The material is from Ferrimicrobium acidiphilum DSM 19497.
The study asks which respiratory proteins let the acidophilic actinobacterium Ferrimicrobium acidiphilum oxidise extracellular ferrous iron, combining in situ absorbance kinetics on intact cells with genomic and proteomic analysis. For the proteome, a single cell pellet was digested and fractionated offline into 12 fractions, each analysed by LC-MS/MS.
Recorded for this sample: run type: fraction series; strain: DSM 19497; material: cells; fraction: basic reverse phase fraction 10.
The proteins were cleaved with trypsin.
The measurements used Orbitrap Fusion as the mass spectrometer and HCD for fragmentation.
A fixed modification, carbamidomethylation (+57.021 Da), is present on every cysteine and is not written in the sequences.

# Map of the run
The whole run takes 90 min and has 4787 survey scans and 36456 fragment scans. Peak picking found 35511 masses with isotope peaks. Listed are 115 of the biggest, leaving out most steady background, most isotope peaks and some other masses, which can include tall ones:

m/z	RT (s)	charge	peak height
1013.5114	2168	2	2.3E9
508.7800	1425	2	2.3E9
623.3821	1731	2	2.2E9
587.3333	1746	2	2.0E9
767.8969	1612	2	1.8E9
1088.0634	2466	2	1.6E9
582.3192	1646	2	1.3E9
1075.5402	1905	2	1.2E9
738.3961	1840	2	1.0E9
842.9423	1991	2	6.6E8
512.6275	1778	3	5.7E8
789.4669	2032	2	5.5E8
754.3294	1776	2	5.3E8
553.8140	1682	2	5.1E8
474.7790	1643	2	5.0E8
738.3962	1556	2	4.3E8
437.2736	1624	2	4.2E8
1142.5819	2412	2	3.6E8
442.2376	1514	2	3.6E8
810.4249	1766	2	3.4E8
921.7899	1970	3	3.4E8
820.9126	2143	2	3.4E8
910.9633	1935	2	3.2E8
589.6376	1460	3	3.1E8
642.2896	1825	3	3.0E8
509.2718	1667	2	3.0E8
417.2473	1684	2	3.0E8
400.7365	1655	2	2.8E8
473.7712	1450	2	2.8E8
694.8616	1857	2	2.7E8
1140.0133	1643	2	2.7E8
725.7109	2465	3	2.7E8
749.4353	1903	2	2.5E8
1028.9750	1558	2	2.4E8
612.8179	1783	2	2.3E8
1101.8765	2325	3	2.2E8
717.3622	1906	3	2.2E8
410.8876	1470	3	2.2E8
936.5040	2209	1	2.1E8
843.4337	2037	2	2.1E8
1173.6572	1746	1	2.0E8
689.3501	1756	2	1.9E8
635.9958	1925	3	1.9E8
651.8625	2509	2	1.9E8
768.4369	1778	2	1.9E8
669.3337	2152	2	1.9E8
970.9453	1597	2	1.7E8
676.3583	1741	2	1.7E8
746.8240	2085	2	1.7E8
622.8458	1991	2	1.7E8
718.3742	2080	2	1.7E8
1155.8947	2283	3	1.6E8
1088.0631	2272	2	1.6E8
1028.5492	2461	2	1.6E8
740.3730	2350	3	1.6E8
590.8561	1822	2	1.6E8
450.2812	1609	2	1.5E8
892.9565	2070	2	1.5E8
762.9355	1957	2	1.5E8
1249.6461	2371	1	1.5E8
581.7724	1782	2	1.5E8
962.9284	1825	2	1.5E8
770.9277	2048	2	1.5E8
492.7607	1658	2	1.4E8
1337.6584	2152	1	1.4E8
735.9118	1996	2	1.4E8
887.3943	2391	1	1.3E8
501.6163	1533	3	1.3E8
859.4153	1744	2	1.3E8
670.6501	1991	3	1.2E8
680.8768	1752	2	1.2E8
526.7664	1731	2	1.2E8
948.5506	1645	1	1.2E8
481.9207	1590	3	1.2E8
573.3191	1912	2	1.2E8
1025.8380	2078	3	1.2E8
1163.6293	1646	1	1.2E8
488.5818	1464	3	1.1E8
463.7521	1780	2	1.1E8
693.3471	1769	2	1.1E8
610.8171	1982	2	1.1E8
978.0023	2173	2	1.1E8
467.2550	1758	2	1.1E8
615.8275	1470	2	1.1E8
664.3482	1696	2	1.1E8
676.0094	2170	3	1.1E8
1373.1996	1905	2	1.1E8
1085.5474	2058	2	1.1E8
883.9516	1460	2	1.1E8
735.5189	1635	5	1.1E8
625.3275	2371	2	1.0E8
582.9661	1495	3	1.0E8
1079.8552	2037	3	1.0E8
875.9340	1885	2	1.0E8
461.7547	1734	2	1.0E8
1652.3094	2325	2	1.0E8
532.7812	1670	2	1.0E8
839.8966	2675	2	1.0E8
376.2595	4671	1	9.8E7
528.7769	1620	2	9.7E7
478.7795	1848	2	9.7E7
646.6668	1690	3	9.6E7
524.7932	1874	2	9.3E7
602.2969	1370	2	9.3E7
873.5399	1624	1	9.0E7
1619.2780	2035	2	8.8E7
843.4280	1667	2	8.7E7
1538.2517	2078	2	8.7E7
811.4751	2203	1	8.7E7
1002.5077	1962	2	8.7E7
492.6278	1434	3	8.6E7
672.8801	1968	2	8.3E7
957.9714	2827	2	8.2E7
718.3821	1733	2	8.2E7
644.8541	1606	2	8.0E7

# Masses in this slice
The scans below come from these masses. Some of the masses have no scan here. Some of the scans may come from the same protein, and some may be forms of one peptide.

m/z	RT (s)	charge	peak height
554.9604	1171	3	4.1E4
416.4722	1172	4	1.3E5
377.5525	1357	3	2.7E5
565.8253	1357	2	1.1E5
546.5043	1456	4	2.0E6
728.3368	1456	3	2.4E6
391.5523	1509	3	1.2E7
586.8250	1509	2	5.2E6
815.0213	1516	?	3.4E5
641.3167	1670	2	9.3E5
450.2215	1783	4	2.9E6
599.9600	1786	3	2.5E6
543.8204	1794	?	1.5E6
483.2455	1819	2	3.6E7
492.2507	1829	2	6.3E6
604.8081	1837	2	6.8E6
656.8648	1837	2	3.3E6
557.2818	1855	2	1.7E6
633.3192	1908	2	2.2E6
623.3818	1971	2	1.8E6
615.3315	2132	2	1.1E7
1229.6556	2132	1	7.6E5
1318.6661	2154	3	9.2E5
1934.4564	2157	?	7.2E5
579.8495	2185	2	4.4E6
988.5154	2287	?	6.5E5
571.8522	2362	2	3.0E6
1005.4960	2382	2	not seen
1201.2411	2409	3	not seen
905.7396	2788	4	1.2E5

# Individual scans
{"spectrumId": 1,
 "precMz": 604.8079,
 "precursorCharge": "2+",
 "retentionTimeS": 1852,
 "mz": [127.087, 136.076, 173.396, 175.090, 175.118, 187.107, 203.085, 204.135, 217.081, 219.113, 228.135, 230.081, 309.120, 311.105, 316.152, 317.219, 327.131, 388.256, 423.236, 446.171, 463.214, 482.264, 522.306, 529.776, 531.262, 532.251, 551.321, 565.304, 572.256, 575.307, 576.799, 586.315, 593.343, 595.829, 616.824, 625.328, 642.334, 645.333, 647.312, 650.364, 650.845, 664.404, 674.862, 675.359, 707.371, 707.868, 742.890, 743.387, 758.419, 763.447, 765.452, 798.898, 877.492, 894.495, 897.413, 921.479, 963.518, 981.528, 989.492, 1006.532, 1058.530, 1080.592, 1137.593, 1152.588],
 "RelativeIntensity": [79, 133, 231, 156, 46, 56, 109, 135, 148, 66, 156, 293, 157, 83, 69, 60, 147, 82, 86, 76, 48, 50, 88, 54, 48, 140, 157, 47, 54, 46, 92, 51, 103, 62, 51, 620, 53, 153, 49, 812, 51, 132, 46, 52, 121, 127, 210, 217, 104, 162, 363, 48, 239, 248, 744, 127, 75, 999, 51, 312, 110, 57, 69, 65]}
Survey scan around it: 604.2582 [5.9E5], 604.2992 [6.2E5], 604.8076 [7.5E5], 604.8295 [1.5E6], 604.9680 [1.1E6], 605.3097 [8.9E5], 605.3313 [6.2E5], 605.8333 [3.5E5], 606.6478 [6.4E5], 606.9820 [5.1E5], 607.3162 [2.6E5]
Peak annotations: {"175.118": "y1", "423.236": "y3", "522.306": "y4", "593.343": "y5", "650.364": "y6", "763.447": "y7", "877.492": "y8", "1006.532": "y9", "203.085": "b2", "446.171": "b4", "175.090": "a2", "228.135": "int(GAV)"}
Candidate sequences: {"AMENLGAVTFR": "99%"}
Protein: Aminopeptidase (pepN, A0A0D8FXE1)

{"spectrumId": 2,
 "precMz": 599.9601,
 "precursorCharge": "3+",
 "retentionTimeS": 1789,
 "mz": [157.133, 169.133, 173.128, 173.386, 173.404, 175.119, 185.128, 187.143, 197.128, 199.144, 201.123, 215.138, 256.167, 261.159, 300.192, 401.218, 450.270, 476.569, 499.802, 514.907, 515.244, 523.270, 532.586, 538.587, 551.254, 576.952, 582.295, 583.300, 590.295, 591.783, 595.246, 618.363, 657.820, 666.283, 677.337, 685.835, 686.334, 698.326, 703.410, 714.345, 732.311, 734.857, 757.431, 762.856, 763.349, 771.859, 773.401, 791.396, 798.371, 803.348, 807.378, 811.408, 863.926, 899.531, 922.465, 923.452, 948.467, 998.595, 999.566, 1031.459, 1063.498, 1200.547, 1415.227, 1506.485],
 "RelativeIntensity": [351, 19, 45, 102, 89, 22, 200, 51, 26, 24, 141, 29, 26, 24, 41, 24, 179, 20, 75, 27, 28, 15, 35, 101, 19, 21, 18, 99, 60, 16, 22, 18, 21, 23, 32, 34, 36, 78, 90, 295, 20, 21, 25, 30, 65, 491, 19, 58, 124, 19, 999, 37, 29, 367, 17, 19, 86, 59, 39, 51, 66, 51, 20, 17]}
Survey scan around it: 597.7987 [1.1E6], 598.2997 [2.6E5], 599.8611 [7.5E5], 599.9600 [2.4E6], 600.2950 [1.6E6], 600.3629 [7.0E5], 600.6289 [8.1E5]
Peak annotations: {"175.119": "y1", "583.300": "y5", "698.326": "y6", "811.408": "y7", "948.467": "y8", "1063.498": "y9", "1200.547": "y10", "685.835": "y12^2", "714.345": "y13^2", "771.859": "y14^2", "514.907": "y14^3", "807.378": "y15^2", "538.587": "y15^3", "863.926": "y16^2", "185.128": "b2", "256.167": "b3", "591.783": "y10-H2O^2", "762.856": "y14-H2O^2", "763.349": "y14-NH3^2", "798.371": "y15-H2O^2", "157.133": "a2", "515.244": "y14^3+i", "686.334": "y12^2+i"}
Candidate sequences: {"ALAN[+0.9840]GGIHDHIDGGFFR": "99%"}
Protein: Spermatogenesis-associated protein 20-like TRX domain-containing protein (FEAC_24480, A0A0D8FU97)

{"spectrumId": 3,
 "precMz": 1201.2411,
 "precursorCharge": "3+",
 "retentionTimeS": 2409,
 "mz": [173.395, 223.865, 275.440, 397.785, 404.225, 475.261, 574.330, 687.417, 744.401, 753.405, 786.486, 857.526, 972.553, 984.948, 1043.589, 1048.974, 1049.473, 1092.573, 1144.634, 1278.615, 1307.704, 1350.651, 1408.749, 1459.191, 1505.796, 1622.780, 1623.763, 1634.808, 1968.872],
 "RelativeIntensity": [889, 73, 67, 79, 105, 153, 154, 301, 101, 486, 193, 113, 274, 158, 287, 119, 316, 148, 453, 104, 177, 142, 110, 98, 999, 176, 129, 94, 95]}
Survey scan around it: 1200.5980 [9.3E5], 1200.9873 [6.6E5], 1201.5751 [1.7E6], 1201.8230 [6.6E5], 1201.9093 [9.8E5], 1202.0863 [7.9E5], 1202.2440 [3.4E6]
Peak annotations: {"404.225": "y4", "475.261": "y5", "574.330": "y6", "687.417": "y7", "786.486": "y8", "857.526": "y9", "972.553": "y10", "1043.589": "y11", "1144.634": "y12", "1307.704": "y13", "1408.749": "y14", "1505.796": "y15", "753.405": "y15^2", "1278.615": "b11", "1622.780": "b15", "1048.974": "b19^2", "744.401": "y15-H2O^2"}
Candidate sequences: {"VDLTGQHPMIWASDASEEEPTYTADAVIVATGAR": "90%"}
Protein: Thioredoxin reductase (trxB, A0A0D8FW26)

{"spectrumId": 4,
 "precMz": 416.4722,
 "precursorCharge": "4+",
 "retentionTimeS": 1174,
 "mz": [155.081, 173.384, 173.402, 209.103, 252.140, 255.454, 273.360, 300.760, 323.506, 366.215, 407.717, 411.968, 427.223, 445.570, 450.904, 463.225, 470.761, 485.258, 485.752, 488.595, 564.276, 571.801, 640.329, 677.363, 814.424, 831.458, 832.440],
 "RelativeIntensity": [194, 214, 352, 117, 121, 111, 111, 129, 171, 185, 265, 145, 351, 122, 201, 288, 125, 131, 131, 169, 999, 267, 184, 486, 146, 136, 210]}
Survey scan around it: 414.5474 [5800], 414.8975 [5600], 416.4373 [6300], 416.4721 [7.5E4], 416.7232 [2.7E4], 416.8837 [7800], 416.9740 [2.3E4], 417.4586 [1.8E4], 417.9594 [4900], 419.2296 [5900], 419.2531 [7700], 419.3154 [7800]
Peak annotations: {"463.225": "y4", "564.276": "y5", "677.363": "y6", "814.424": "y7", "407.717": "y7^2", "571.801": "y11^2", "640.329": "y12^2", "427.223": "y12^3", "450.904": "y13^3", "488.595": "y14^3", "366.215": "b4-H2O", "252.140": "b5-H2O^2", "831.458": "b9-H2O", "832.440": "b9-NH3", "485.258": "b10-NH3^2", "411.968": "precursor-H2O^4", "209.103": "int(AH)"}
Candidate sequences: {"QALAHSGLAHITNSSR": "99%"}
Protein: Precorrin-8X methylmutase (cobH, A0A0D8FYX4)

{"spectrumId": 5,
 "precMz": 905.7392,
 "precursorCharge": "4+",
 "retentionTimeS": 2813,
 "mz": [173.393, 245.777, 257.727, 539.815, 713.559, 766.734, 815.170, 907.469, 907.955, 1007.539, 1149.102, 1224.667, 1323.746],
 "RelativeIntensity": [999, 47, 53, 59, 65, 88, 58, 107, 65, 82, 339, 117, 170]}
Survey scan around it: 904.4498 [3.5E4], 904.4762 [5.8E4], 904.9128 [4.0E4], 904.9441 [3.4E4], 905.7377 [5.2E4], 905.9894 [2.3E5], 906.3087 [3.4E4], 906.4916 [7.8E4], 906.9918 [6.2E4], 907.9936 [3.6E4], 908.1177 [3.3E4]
Peak annotations: {"907.469": "y17^2", "1007.539": "y19^2", "1149.102": "y22^2", "1224.667": "b11", "1323.746": "b12"}
Candidate sequences: {"PLFSHPLLTAFVPSVVTPGPHLAGAVLESSFFER": "60%"}
Protein: FtsX-like permease family protein (FEAC_14960, A0A0D8FUV1), if the peptide is right

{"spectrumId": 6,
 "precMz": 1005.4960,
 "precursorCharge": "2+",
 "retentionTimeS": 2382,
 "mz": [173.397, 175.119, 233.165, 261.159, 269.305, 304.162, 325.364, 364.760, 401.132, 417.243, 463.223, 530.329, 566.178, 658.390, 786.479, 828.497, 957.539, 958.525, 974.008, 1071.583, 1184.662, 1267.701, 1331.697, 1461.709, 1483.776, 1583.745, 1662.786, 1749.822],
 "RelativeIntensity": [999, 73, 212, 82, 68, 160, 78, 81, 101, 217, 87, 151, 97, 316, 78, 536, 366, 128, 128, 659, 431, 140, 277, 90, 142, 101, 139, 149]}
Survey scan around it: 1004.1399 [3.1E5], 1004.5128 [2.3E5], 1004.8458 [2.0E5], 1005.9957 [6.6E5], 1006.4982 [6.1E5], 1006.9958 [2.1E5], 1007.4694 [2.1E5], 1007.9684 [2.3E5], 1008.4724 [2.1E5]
Peak annotations: {"175.119": "y1", "304.162": "y2", "417.243": "y3", "530.329": "y4", "658.390": "y5", "828.497": "y7", "957.539": "y8", "1071.583": "y9", "1184.662": "y10", "1331.697": "y11", "1662.786": "y14", "1749.822": "y15", "261.159": "b2", "463.223": "b4", "1267.701": "y11-CH4SO", "1483.776": "y13-CH4SO", "233.165": "a2"}
Candidate sequences: {"FLSDSEM[+15.9949]LNEGLQLIER": "99%"}
Protein: Spermatogenesis-associated protein 20-like TRX domain-containing protein (FEAC_24480, A0A0D8FU97)

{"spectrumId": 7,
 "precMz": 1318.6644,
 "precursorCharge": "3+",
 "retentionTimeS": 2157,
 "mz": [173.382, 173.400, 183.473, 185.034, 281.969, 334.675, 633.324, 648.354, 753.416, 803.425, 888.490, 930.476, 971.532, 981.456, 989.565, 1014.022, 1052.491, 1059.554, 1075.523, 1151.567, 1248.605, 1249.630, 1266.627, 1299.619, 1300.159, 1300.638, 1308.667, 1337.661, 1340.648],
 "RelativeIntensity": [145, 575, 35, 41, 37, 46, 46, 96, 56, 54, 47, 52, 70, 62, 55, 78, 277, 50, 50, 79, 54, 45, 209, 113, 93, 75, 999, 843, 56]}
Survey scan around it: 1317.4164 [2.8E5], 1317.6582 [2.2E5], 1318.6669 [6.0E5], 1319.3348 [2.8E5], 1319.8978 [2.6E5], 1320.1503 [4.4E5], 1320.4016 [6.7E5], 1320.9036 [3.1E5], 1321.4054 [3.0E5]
Peak annotations: no ion series assigned
Candidate sequences: unknown

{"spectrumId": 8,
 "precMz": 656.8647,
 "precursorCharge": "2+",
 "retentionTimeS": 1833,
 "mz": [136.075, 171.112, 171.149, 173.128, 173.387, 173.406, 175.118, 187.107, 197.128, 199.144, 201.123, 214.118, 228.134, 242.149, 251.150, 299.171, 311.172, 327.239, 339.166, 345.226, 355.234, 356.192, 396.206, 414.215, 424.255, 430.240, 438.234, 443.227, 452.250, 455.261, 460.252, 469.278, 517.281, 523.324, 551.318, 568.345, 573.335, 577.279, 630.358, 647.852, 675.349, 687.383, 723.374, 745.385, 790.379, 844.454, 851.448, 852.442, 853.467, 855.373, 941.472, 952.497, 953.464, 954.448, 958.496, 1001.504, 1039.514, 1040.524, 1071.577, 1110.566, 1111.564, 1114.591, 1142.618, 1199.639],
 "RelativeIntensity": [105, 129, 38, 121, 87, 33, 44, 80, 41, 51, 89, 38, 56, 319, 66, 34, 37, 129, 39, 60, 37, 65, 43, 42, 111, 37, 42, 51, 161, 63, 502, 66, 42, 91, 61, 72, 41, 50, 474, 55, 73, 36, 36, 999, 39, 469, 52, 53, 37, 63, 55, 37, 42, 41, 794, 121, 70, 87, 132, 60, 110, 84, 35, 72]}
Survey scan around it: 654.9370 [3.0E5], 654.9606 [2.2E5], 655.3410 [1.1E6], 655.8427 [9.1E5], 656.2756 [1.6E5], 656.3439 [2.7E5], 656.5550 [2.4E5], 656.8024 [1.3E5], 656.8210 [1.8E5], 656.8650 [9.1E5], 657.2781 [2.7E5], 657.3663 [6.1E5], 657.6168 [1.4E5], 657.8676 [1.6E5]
Peak annotations: {"175.118": "y1", "460.252": "y4", "573.335": "y5", "630.358": "y6", "745.385": "y7", "844.454": "y8", "958.496": "y9", "1071.577": "y10", "1142.618": "y11", "1199.639": "y12", "171.112": "b2", "242.149": "b3", "355.234": "b4", "469.278": "b5", "568.345": "b6", "443.227": "y4-NH3", "414.215": "y8-NH3^2", "941.472": "y9-NH3", "452.250": "b5-NH3", "551.318": "b6-NH3", "723.374": "b8-NH3", "327.239": "a4", "647.852": "precursor-H2O^2", "214.118": "int(NV)", "228.134": "int(LN)", "299.171": "int(ALN)", "356.192": "int(GALN)"}
Candidate sequences: {"LGALNVDGLPSTR": "99%"}
Protein: Aminopeptidase (pepN, A0A0D8FXE1)

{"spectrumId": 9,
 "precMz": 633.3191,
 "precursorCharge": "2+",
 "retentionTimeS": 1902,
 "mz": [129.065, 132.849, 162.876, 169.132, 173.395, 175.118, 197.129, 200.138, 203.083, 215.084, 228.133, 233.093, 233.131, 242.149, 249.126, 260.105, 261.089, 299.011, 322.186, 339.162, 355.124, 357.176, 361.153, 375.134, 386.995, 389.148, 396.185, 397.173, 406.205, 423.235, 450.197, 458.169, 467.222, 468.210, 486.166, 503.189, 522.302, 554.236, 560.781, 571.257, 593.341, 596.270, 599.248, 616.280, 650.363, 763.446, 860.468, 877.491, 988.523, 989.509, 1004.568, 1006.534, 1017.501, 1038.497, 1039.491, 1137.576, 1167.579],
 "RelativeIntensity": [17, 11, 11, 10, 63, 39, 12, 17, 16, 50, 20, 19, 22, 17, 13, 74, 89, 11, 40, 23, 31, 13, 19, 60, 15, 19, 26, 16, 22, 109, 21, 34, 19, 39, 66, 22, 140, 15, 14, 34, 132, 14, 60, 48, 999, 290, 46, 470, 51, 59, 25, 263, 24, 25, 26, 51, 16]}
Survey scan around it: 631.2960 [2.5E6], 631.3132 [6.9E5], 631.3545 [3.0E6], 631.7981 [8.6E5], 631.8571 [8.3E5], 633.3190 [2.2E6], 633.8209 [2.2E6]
Against scan 1, the neutral mass is about 57.02 Da heavier. The peaks in common include scan 1's y1, y3, y4, y5, y6, y7, y8 and y9. Moved by the same mass: that scan's b2 to 260.105 (b3 here), b4 to 503.189 (b5 here).
Peak annotations: {"175.118": "y1", "322.186": "y2", "423.235": "y3", "522.302": "y4", "593.341": "y5", "650.363": "y6", "763.446": "y7", "877.491": "y8", "1006.534": "y9", "1137.576": "y10", "129.065": "b2", "260.105": "b3", "389.148": "b4", "503.189": "b5", "616.280": "b6", "406.205": "y3-NH3", "860.468": "y8-NH3", "988.523": "y9-H2O", "989.509": "y9-NH3", "560.781": "y10-NH3^2", "486.166": "b5-NH3", "599.248": "b6-NH3", "361.153": "a4", "200.138": "int(NL-CO)", "203.083": "int(AM)", "228.133": "int(NL)", "242.149": "int(LGA)", "261.089": "int(ME)", "357.176": "int(ENL)", "375.134": "int(MEN)"}
Candidate sequences: {"GAMENLGAVTFR": "99%"}
Protein: Aminopeptidase (pepN, A0A0D8FXE1)

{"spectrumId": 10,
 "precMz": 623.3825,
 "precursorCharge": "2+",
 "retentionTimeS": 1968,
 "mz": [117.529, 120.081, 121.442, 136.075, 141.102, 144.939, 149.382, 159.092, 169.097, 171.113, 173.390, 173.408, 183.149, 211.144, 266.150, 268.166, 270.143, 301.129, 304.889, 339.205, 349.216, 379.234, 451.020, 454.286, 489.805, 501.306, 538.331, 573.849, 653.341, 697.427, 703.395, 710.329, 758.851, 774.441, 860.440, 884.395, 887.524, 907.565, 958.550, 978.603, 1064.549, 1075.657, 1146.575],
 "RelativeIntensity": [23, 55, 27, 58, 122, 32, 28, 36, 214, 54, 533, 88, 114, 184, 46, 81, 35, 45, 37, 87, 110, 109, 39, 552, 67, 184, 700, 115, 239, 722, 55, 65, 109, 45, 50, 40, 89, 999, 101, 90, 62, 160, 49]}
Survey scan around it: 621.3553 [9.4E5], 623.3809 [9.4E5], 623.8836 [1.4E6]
Peak annotations: no ion series assigned
Candidate sequences: unknown

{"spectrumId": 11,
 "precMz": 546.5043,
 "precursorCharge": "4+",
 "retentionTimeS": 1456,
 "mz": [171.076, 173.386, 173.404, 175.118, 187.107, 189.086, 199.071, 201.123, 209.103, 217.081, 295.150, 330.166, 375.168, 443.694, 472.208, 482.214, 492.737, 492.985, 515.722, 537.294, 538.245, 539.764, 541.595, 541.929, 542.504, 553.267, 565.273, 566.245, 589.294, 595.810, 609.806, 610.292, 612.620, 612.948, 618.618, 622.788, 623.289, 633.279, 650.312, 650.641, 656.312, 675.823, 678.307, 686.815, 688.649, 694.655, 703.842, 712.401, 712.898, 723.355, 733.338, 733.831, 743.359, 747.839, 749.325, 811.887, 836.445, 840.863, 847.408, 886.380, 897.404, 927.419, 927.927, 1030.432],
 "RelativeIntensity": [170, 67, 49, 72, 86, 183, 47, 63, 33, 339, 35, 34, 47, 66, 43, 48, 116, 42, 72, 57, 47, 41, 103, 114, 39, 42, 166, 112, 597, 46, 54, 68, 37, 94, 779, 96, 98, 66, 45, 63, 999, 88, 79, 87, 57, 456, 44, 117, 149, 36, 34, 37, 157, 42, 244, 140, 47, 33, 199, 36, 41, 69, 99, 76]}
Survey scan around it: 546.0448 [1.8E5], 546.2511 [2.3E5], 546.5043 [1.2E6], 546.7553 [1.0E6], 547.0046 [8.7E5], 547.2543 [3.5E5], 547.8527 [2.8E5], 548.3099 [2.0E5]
Peak annotations: {"175.118": "y1", "589.294": "y5", "295.150": "y5^2", "749.325": "y6", "375.168": "y6^2", "886.380": "y7", "443.694": "y7^2", "472.208": "y8^2", "1030.432": "y9", "515.722": "y9^2", "566.245": "y10^2", "622.788": "y11^2", "686.815": "y12^2", "743.359": "y13^2", "811.887": "y14^2", "541.595": "y14^3", "847.408": "y15^2", "565.273": "y15^3", "927.419": "y16^2", "618.618": "y16^3", "656.312": "y17^3", "694.655": "y18^3", "217.081": "b2", "330.166": "b3", "678.307": "y12-NH3^2", "199.071": "b2-H2O", "189.086": "a2", "209.103": "int(AH)", "482.214": "int(ICAH)", "541.929": "y14^3+i", "623.289": "y11^2+i", "927.927": "y16^2+i"}
Candidate sequences: {"TDICAHLQLTSGHCPTTDR": "99%"}
Protein: FtsX-like permease family protein (FEAC_14960, A0A0D8FUV1)

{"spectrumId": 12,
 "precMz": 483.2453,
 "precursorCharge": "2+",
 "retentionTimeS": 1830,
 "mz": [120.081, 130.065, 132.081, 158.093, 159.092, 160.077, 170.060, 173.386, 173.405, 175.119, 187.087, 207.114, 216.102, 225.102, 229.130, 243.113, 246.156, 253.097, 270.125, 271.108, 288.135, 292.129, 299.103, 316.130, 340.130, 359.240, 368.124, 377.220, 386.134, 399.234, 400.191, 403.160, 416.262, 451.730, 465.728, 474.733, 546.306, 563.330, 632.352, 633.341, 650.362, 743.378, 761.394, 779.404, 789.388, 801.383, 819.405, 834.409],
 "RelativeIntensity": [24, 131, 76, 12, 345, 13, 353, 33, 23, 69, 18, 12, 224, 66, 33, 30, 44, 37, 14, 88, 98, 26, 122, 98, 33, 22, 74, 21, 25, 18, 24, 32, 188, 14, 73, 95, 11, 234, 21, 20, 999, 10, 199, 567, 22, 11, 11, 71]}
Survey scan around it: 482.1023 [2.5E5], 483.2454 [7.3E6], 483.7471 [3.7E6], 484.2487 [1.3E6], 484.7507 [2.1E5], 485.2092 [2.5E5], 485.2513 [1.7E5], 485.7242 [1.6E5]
Peak annotations: {"175.119": "y1", "246.156": "y2", "359.240": "y3", "416.262": "y4", "563.330": "y5", "650.362": "y6", "779.404": "y7", "316.130": "b2", "403.160": "b3", "158.093": "y1-NH3", "229.130": "y2-NH3", "399.234": "y4-NH3", "546.306": "y5-NH3", "632.352": "y6-H2O", "633.341": "y6-NH3", "761.394": "y7-H2O", "288.135": "a2", "474.733": "precursor-NH3^2", "292.129": "int(SFG)", "120.081": "immonium F", "159.092": "immonium W"}
Candidate sequences: {"WESFGIAR": "99%"}
Protein: Aminopeptidase (pepN, A0A0D8FXE1)

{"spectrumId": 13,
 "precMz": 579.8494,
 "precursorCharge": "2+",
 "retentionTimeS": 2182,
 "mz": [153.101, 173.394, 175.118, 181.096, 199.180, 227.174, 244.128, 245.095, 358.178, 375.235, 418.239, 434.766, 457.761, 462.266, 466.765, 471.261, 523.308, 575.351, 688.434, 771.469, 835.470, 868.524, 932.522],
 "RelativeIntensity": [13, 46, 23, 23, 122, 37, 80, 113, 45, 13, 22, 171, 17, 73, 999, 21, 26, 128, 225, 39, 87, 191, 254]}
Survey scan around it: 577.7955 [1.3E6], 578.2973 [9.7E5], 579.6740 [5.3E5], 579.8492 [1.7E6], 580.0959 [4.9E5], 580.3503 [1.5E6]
Peak annotations: {"175.118": "y1", "375.235": "y3", "462.266": "y4", "575.351": "y5", "688.434": "y6", "835.470": "y7", "418.239": "y7^2", "932.522": "y8", "466.765": "y8^2", "523.308": "y9^2", "227.174": "b2", "471.261": "b4", "771.469": "y7-CH4SO", "868.524": "y8-CH4SO", "434.766": "y8-CH4SO^2", "457.761": "y8-H2O^2", "199.180": "a2", "245.095": "int(PM[+15.9949])", "358.178": "int(LPM[+15.9949])"}
Candidate sequences: {"LLPM[+15.9949]ILSSIR": "99%"}
Protein: Aminopeptidase (pepN, A0A0D8FXE1)

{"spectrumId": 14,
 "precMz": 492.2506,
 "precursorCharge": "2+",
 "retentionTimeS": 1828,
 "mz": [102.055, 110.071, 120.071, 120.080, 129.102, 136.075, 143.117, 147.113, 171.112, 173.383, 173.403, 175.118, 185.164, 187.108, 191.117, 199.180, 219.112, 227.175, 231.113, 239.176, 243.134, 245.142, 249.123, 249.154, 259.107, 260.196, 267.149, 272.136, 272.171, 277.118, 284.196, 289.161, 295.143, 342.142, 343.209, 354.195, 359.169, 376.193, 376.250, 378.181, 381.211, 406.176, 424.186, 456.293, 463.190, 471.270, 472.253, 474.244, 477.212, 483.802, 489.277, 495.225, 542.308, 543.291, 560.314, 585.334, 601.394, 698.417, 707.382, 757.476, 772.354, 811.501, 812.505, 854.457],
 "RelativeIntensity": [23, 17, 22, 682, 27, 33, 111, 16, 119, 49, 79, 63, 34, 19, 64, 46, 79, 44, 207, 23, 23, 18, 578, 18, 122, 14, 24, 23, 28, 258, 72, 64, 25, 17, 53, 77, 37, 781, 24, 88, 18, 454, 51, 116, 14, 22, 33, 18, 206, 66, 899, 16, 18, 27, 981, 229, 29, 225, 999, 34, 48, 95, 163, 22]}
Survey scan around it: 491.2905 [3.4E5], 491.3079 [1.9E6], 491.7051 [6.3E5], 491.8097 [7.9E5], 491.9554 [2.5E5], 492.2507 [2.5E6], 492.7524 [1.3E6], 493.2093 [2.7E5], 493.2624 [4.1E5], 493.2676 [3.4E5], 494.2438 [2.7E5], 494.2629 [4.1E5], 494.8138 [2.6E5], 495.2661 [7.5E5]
Peak annotations: {"175.118": "y1", "289.161": "y2", "376.193": "y3", "489.277": "y4", "245.142": "y4^2", "560.314": "y5", "707.382": "y6", "354.195": "y6^2", "854.457": "y7", "277.118": "b2", "424.186": "b3", "495.225": "b4", "272.136": "y2-NH3", "359.169": "y3-NH3", "471.270": "y4-H2O", "472.253": "y4-NH3", "542.308": "y5-H2O", "543.291": "y5-NH3", "259.107": "b2-H2O", "406.176": "b3-H2O", "477.212": "b4-H2O", "102.055": "a1", "249.123": "a2", "191.117": "int(FA-CO)", "219.112": "int(FA)", "267.149": "int(FF-CO)", "295.143": "int(FF)", "120.080": "immonium F"}
Candidate sequences: {"EFFALSNR": "99%"}
Protein: Helix-turn-helix domain protein (FEAC_22890, A0A0D8FUR1)

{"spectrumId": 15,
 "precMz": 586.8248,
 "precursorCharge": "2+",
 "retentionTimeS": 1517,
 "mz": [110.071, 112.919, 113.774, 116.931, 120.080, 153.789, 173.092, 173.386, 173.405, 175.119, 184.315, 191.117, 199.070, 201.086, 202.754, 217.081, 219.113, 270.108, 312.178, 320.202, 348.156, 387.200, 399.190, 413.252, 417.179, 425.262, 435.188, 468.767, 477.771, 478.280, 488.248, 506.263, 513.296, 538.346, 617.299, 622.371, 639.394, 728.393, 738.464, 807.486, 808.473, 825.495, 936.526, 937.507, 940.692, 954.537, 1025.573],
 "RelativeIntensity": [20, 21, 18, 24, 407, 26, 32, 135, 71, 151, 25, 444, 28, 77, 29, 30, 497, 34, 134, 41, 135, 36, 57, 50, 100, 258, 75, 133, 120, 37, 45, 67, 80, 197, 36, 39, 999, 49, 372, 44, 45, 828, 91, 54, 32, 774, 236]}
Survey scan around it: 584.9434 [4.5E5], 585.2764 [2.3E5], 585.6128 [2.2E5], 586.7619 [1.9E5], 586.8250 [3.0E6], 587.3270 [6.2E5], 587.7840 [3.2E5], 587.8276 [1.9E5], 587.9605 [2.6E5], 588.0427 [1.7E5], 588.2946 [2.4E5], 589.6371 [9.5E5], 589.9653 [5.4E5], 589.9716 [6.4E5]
Peak annotations: {"175.119": "y1", "312.178": "y2", "425.262": "y3", "538.346": "y4", "639.394": "y5", "320.202": "y5^2", "738.464": "y6", "825.495": "y7", "413.252": "y7^2", "954.537": "y8", "477.771": "y8^2", "1025.573": "y9", "513.296": "y9^2", "219.113": "b2", "348.156": "b3", "435.188": "b4", "622.371": "y5-NH3", "807.486": "y7-H2O", "808.473": "y7-NH3", "936.526": "y8-H2O", "937.507": "y8-NH3", "468.767": "y8-H2O^2", "417.179": "b4-H2O", "617.299": "b6-H2O", "191.117": "a2", "173.092": "int(AE-CO)", "199.070": "int(ES-H2O)", "201.086": "int(AE)", "217.081": "int(ES)", "110.071": "immonium H", "120.080": "immonium F"}
Candidate sequences: {"FAESVTIIHR": "99%"}
Protein: Thioredoxin reductase (trxB, A0A0D8FW26)

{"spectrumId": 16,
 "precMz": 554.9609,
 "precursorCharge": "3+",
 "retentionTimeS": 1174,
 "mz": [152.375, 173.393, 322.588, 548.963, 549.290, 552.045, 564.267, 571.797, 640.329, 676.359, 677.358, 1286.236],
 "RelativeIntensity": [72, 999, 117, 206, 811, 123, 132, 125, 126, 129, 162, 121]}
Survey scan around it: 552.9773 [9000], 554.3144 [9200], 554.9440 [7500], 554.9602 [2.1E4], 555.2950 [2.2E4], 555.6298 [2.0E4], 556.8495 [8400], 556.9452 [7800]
The same neutral mass as scan 4, in a different charge state and at about the same time. Recurring here: scan 4's y5, y6, y11^2 and y12^2.
Peak annotations: {"564.267": "y5", "677.358": "y6", "571.797": "y11^2", "640.329": "y12^2", "548.963": "precursor-H2O^3", "549.290": "precursor-NH3^3"}
Candidate sequences: {"QALAHSGLAHITNSSR": "90%"}
Protein: Precorrin-8X methylmutase (cobH, A0A0D8FYX4)

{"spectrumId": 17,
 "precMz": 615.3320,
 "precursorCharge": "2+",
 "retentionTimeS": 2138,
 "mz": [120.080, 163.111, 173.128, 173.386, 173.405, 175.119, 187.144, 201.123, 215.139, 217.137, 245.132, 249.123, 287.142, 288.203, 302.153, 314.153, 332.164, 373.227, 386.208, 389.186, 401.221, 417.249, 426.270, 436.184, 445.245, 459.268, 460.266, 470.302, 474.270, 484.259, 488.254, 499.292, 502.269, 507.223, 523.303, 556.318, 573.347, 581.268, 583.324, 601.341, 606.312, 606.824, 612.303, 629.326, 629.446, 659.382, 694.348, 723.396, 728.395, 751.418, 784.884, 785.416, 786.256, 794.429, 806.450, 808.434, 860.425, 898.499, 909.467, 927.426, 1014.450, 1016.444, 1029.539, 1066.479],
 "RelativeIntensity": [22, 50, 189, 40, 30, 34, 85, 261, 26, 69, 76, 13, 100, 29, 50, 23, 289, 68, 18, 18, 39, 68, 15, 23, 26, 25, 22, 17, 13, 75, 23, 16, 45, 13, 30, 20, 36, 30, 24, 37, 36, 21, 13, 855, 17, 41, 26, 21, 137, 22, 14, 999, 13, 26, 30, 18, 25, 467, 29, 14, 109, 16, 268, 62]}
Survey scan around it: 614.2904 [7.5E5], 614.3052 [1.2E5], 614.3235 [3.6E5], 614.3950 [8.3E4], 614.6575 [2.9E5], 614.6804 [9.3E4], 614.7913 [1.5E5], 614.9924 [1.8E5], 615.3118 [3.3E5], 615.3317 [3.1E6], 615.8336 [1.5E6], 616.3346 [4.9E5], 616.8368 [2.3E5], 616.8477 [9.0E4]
Peak annotations: {"175.119": "y1", "288.203": "y2", "417.249": "y3", "629.326": "y5", "728.395": "y6", "785.416": "y7", "898.499": "y8", "1029.539": "y9", "201.123": "b2", "332.164": "b3", "445.245": "b4", "502.269": "b5", "601.341": "b6", "612.303": "y5-NH3", "314.153": "b3-H2O", "484.259": "b5-H2O", "583.324": "b6-H2O", "173.128": "a2", "606.824": "precursor-NH3^2", "217.137": "int(LM-CO)", "245.132": "int(LM)", "302.153": "int(MLG)", "401.221": "int(MLGV)"}
Candidate sequences: {"SLMLGVPDELR": "99%"}
Protein: Thioredoxin reductase (trxB, A0A0D8FW26)

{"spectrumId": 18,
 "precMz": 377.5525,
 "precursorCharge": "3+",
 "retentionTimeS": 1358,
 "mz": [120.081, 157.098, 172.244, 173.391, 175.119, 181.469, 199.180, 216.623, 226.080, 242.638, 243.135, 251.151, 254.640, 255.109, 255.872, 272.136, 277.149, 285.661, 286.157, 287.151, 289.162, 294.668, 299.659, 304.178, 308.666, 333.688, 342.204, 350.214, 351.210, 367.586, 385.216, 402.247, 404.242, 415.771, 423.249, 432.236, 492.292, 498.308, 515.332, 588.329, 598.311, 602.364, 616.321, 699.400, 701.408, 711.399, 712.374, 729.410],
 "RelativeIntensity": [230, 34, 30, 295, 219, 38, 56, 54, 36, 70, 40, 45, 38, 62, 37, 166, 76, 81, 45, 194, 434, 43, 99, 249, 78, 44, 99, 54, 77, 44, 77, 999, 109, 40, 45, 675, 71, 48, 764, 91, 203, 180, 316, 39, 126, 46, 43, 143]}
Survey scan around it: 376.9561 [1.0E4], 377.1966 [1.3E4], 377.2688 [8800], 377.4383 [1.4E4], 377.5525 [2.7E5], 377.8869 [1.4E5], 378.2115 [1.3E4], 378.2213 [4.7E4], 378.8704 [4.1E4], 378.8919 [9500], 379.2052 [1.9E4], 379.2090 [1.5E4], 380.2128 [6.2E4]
Peak annotations: {"175.119": "y1", "289.162": "y2", "402.247": "y3", "515.332": "y4", "602.364": "y5", "350.214": "y6^2", "492.292": "y8^2", "304.178": "b2", "432.236": "b3", "216.623": "b3^2", "616.321": "b5", "308.666": "b5^2", "729.410": "b6", "272.136": "y2-NH3", "385.216": "y3-NH3", "498.308": "y4-NH3", "287.151": "b2-NH3", "598.311": "b5-H2O", "299.659": "b5-H2O^2", "711.399": "b6-H2O", "712.374": "b6-NH3", "404.242": "a3", "588.329": "a5", "701.408": "a6", "120.081": "immonium F"}
Candidate sequences: {"FRQPSLINR": "99%"}
Protein: Aminopeptidase (pepN, A0A0D8FXE1)

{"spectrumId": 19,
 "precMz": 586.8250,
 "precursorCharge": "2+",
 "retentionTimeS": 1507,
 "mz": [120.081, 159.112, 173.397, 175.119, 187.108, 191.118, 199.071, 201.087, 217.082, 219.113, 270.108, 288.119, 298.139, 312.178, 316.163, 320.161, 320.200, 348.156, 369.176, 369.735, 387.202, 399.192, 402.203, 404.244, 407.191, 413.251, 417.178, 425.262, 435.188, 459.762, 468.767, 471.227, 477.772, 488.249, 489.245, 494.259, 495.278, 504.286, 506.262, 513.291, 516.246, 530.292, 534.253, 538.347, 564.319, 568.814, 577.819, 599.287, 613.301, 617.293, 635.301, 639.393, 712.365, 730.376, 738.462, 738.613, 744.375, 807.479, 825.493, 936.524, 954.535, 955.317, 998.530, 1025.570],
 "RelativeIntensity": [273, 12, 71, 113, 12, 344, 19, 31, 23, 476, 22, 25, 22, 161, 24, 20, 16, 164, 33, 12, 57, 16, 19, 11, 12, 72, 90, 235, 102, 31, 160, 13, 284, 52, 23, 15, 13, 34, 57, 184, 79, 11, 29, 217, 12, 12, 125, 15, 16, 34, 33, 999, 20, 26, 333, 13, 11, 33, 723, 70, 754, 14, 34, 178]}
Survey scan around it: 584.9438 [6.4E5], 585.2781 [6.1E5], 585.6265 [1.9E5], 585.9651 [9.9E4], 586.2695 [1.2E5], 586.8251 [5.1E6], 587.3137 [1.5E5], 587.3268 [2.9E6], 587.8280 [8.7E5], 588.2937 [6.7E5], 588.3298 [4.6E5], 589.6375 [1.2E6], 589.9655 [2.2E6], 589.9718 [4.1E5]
Same precursor as scan 15 and at about the same time. Recurring here: that scan's y5^2, y6, y7, y7^2, y8, y8^2, y9 and y9^2.
Peak annotations: {"175.119": "y1", "312.178": "y2", "425.262": "y3", "538.347": "y4", "639.393": "y5", "320.200": "y5^2", "738.462": "y6", "369.735": "y6^2", "825.493": "y7", "413.251": "y7^2", "954.535": "y8", "477.772": "y8^2", "1025.570": "y9", "513.291": "y9^2", "219.113": "b2", "348.156": "b3", "435.188": "b4", "534.253": "b5", "635.301": "b6", "998.530": "b9", "807.479": "y7-H2O", "404.244": "y7-H2O^2", "936.524": "y8-H2O", "468.767": "y8-H2O^2", "504.286": "y9-H2O^2", "417.178": "b4-H2O", "516.246": "b5-H2O", "617.293": "b6-H2O", "730.376": "b7-H2O", "191.118": "a2", "320.161": "a3", "407.191": "a4", "506.262": "a5", "577.819": "precursor-H2O^2", "159.112": "int(SV-CO)", "187.108": "int(SV)", "199.071": "int(ES-H2O)", "201.087": "int(AE)", "217.082": "int(ES)", "270.108": "int(AES-H2O)", "288.119": "int(AES)", "120.081": "immonium F"}
Candidate sequences: {"FAESVTIIHR": "99%"}
Protein: Thioredoxin reductase (trxB, A0A0D8FW26)

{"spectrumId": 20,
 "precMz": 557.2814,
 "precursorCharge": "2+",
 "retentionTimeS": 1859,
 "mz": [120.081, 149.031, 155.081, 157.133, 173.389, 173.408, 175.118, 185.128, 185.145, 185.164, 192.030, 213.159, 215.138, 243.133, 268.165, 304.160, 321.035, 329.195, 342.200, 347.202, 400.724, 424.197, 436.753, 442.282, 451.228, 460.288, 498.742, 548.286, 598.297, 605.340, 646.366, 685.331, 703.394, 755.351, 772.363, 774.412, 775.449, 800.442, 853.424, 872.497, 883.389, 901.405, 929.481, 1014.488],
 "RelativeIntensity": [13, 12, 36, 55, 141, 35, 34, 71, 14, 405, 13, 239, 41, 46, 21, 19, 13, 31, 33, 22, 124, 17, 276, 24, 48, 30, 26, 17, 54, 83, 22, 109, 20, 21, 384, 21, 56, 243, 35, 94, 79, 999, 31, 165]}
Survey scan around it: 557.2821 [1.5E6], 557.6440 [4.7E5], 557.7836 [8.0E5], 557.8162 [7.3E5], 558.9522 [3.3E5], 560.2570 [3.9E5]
Peak annotations: {"175.118": "y1", "304.160": "y2", "451.228": "y3", "598.297": "y4", "685.331": "y5", "772.363": "y6", "901.405": "y7", "1014.488": "y8", "213.159": "b2", "342.200": "b3", "883.389": "y7-H2O", "498.742": "y8-H2O^2", "185.164": "a2", "215.138": "int(LE-CO)", "243.133": "int(LE)", "120.081": "immonium F"}
Candidate sequences: {"VLESSFFER": "99%"}
Protein: FtsX-like permease family protein (FEAC_14960, A0A0D8FUV1)

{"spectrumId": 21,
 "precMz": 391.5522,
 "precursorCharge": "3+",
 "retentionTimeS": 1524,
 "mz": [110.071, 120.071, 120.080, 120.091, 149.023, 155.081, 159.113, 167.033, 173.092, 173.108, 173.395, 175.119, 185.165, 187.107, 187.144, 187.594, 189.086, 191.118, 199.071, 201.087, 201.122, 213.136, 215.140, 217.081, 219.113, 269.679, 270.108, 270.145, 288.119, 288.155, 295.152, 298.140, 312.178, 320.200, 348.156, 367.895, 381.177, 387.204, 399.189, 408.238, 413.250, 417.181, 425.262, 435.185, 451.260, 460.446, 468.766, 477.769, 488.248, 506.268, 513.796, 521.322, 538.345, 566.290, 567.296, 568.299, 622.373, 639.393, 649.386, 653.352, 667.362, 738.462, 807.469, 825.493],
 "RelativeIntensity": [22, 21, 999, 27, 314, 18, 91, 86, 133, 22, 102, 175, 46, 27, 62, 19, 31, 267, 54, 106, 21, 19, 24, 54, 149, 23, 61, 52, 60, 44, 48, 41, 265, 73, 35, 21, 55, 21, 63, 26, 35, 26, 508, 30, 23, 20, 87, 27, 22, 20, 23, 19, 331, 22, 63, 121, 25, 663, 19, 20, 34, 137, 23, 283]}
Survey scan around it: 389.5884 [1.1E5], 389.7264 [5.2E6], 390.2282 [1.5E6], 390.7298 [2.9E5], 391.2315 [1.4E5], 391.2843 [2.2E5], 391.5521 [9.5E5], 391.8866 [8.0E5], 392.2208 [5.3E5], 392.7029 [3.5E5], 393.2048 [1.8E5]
Same neutral mass as scan 15, in a different charge state and at about the same time. Recurring here: that scan's y3, y4, y5, y5^2, y6, y7, y7^2 and y8^2.
Peak annotations: {"175.119": "y1", "312.178": "y2", "425.262": "y3", "213.136": "y3^2", "538.345": "y4", "269.679": "y4^2", "639.393": "y5", "320.200": "y5^2", "738.462": "y6", "825.493": "y7", "413.250": "y7^2", "477.769": "y8^2", "219.113": "b2", "348.156": "b3", "435.185": "b4", "295.152": "y2-NH3", "408.238": "y3-NH3", "521.322": "y4-NH3", "468.766": "y8-H2O^2", "417.181": "b4-H2O", "191.118": "a2", "159.113": "int(SV-CO)", "173.092": "int(AE-CO)", "187.107": "int(SV)", "187.144": "int(TI-CO)", "189.086": "int(ES-CO)", "199.071": "int(ES-H2O)", "201.087": "int(AE)", "201.122": "int(VT)", "215.140": "int(TI)", "217.081": "int(ES)", "270.108": "int(AES-H2O)", "270.145": "int(SVT-H2O)", "288.119": "int(AES)", "288.155": "int(SVT)", "110.071": "immonium H", "120.080": "immonium F"}
Candidate sequences: {"FAESVTIIHR": "99%"}
Protein: Thioredoxin reductase (trxB, A0A0D8FW26)

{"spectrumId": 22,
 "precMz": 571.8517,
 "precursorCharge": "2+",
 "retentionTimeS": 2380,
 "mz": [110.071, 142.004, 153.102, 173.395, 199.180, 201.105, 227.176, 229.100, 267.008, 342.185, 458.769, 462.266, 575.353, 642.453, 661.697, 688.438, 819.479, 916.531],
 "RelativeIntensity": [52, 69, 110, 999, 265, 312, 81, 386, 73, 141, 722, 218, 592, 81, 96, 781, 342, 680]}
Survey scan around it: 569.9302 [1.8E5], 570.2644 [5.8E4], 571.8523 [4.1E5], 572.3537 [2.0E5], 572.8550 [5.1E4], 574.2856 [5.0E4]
Compared with scan 13, the neutral mass is about 16.00 Da lighter. Recurring here: scan 13's b2, y4, y5 and y6. Moved by the same mass, divided by the ion's charge: that scan's y7 to 819.479, y8 to 916.531, y8^2 to 458.769.
Peak annotations: {"462.266": "y4", "575.353": "y5", "688.438": "y6", "819.479": "y7", "916.531": "y8", "458.769": "y8^2", "227.176": "b2", "199.180": "a2", "201.105": "int(PM-CO)", "229.100": "int(PM)", "342.185": "int(LPM)"}
Candidate sequences: {"LLPMILSSIR": "99%"}
Protein: Aminopeptidase (pepN, A0A0D8FXE1)

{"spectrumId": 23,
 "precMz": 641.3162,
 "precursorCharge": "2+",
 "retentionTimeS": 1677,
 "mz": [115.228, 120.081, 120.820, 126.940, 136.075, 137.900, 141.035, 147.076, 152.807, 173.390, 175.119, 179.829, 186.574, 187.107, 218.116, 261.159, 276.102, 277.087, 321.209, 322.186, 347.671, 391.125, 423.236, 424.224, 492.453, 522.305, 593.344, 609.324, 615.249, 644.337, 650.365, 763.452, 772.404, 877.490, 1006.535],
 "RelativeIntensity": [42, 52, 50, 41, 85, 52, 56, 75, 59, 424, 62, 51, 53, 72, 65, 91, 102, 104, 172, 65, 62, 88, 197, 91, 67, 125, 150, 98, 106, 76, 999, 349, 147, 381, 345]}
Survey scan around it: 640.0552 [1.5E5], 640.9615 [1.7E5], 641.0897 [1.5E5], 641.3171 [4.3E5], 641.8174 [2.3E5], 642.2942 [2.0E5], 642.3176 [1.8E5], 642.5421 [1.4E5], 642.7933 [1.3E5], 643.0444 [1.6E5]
Relative to scan 9, this peptide measures about 15.99 Da heavier. The peaks in common include scan 9's y2, y3, y4, y5, y6, y7, y8 and y9. Shifted by that mass: scan 9's b3 to 276.102.
Peak annotations: {"175.119": "y1", "322.186": "y2", "423.236": "y3", "522.305": "y4", "593.344": "y5", "650.365": "y6", "763.452": "y7", "877.490": "y8", "1006.535": "y9", "276.102": "b3", "615.249": "b6-NH3", "609.324": "precursor-CH4SO^2", "277.087": "int(M[+15.9949]E)", "120.081": "immonium F"}
Candidate sequences: {"GAM[+15.9949]ENLGAVTFR": "99%"}
Protein: Aminopeptidase (pepN, A0A0D8FXE1)

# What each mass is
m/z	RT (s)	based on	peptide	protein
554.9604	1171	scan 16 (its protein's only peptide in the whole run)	QALAHSGLAHITNSSR	cobH (rests on one peptide)
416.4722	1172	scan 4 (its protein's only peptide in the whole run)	QALAHSGLAHITNSSR	cobH (rests on one peptide)
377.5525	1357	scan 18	FRQPSLINR	pepN
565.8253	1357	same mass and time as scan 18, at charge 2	FRQPSLINR	pepN
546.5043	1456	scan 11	TDICAHLQLTSGHCPTTDR	FtsX-like permease family protein (A0A0D8FUV1)
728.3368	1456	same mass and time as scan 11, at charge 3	TDICAHLQLTSGHCPTTDR	FtsX-like permease family protein (A0A0D8FUV1)
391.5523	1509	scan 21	FAESVTIIHR	trxB
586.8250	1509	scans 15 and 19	FAESVTIIHR	trxB
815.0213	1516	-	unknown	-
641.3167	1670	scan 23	GAM[+15.9949]ENLGAVTFR	pepN
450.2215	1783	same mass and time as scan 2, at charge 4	ALAN[+0.9840]GGIHDHIDGGFFR	Spermatogenesis-associated protein 20-like TRX domain-containing protein (A0A0D8FU97)
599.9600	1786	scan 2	ALAN[+0.9840]GGIHDHIDGGFFR	Spermatogenesis-associated protein 20-like TRX domain-containing protein (A0A0D8FU97)
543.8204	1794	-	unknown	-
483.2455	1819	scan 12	WESFGIAR	pepN
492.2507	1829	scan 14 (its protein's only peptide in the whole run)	EFFALSNR	Helix-turn-helix domain protein (A0A0D8FUR1) (rests on one peptide)
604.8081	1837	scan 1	AMENLGAVTFR	pepN
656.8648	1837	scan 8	LGALNVDGLPSTR	pepN
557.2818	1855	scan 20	VLESSFFER	FtsX-like permease family protein (A0A0D8FUV1)
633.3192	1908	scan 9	GAMENLGAVTFR	pepN
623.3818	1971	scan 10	unknown	-
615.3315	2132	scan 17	SLMLGVPDELR	trxB
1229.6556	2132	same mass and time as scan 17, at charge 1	SLMLGVPDELR	trxB
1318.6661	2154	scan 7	unknown	-
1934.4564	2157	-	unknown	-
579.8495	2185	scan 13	LLPM[+15.9949]ILSSIR	pepN
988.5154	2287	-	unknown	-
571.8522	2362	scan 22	LLPMILSSIR	pepN
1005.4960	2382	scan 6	FLSDSEM[+15.9949]LNEGLQLIER	Spermatogenesis-associated protein 20-like TRX domain-containing protein (A0A0D8FU97)
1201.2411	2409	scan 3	VDLTGQHPMIWASDASEEEPTYTADAVIVATGAR	trxB
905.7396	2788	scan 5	PLFSHPLLTAFVPSVVTPGPHLAGAVLESSFFER (uncertain)	FtsX-like permease family protein (A0A0D8FUV1), if the peptide is right

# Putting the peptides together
- Scans 1, 8, 9, 12, 13, 18, 22 and 23: 6 peptides of Aminopeptidase (pepN, A0A0D8FXE1). These scans cover residues 265-276, 345-365 and 724-742 of its 847 residues.
- Scans 2 and 6: 2 peptides of Spermatogenesis-associated protein 20-like TRX domain-containing protein (FEAC_24480, A0A0D8FU97). These scans cover residues 246-262 and 429-445 of its 666 residues.
- Scans 3, 15, 17, 19 and 21: 3 peptides of Thioredoxin reductase (trxB, A0A0D8FW26). These scans cover residues 92-136 and 177-186 of its 321 residues.
- Scans 11 and 20: 2 peptides of FtsX-like permease family protein (FEAC_14960, A0A0D8FUV1). These scans cover residues 115-142 of its 1043 residues. Scan 5 may belong here too.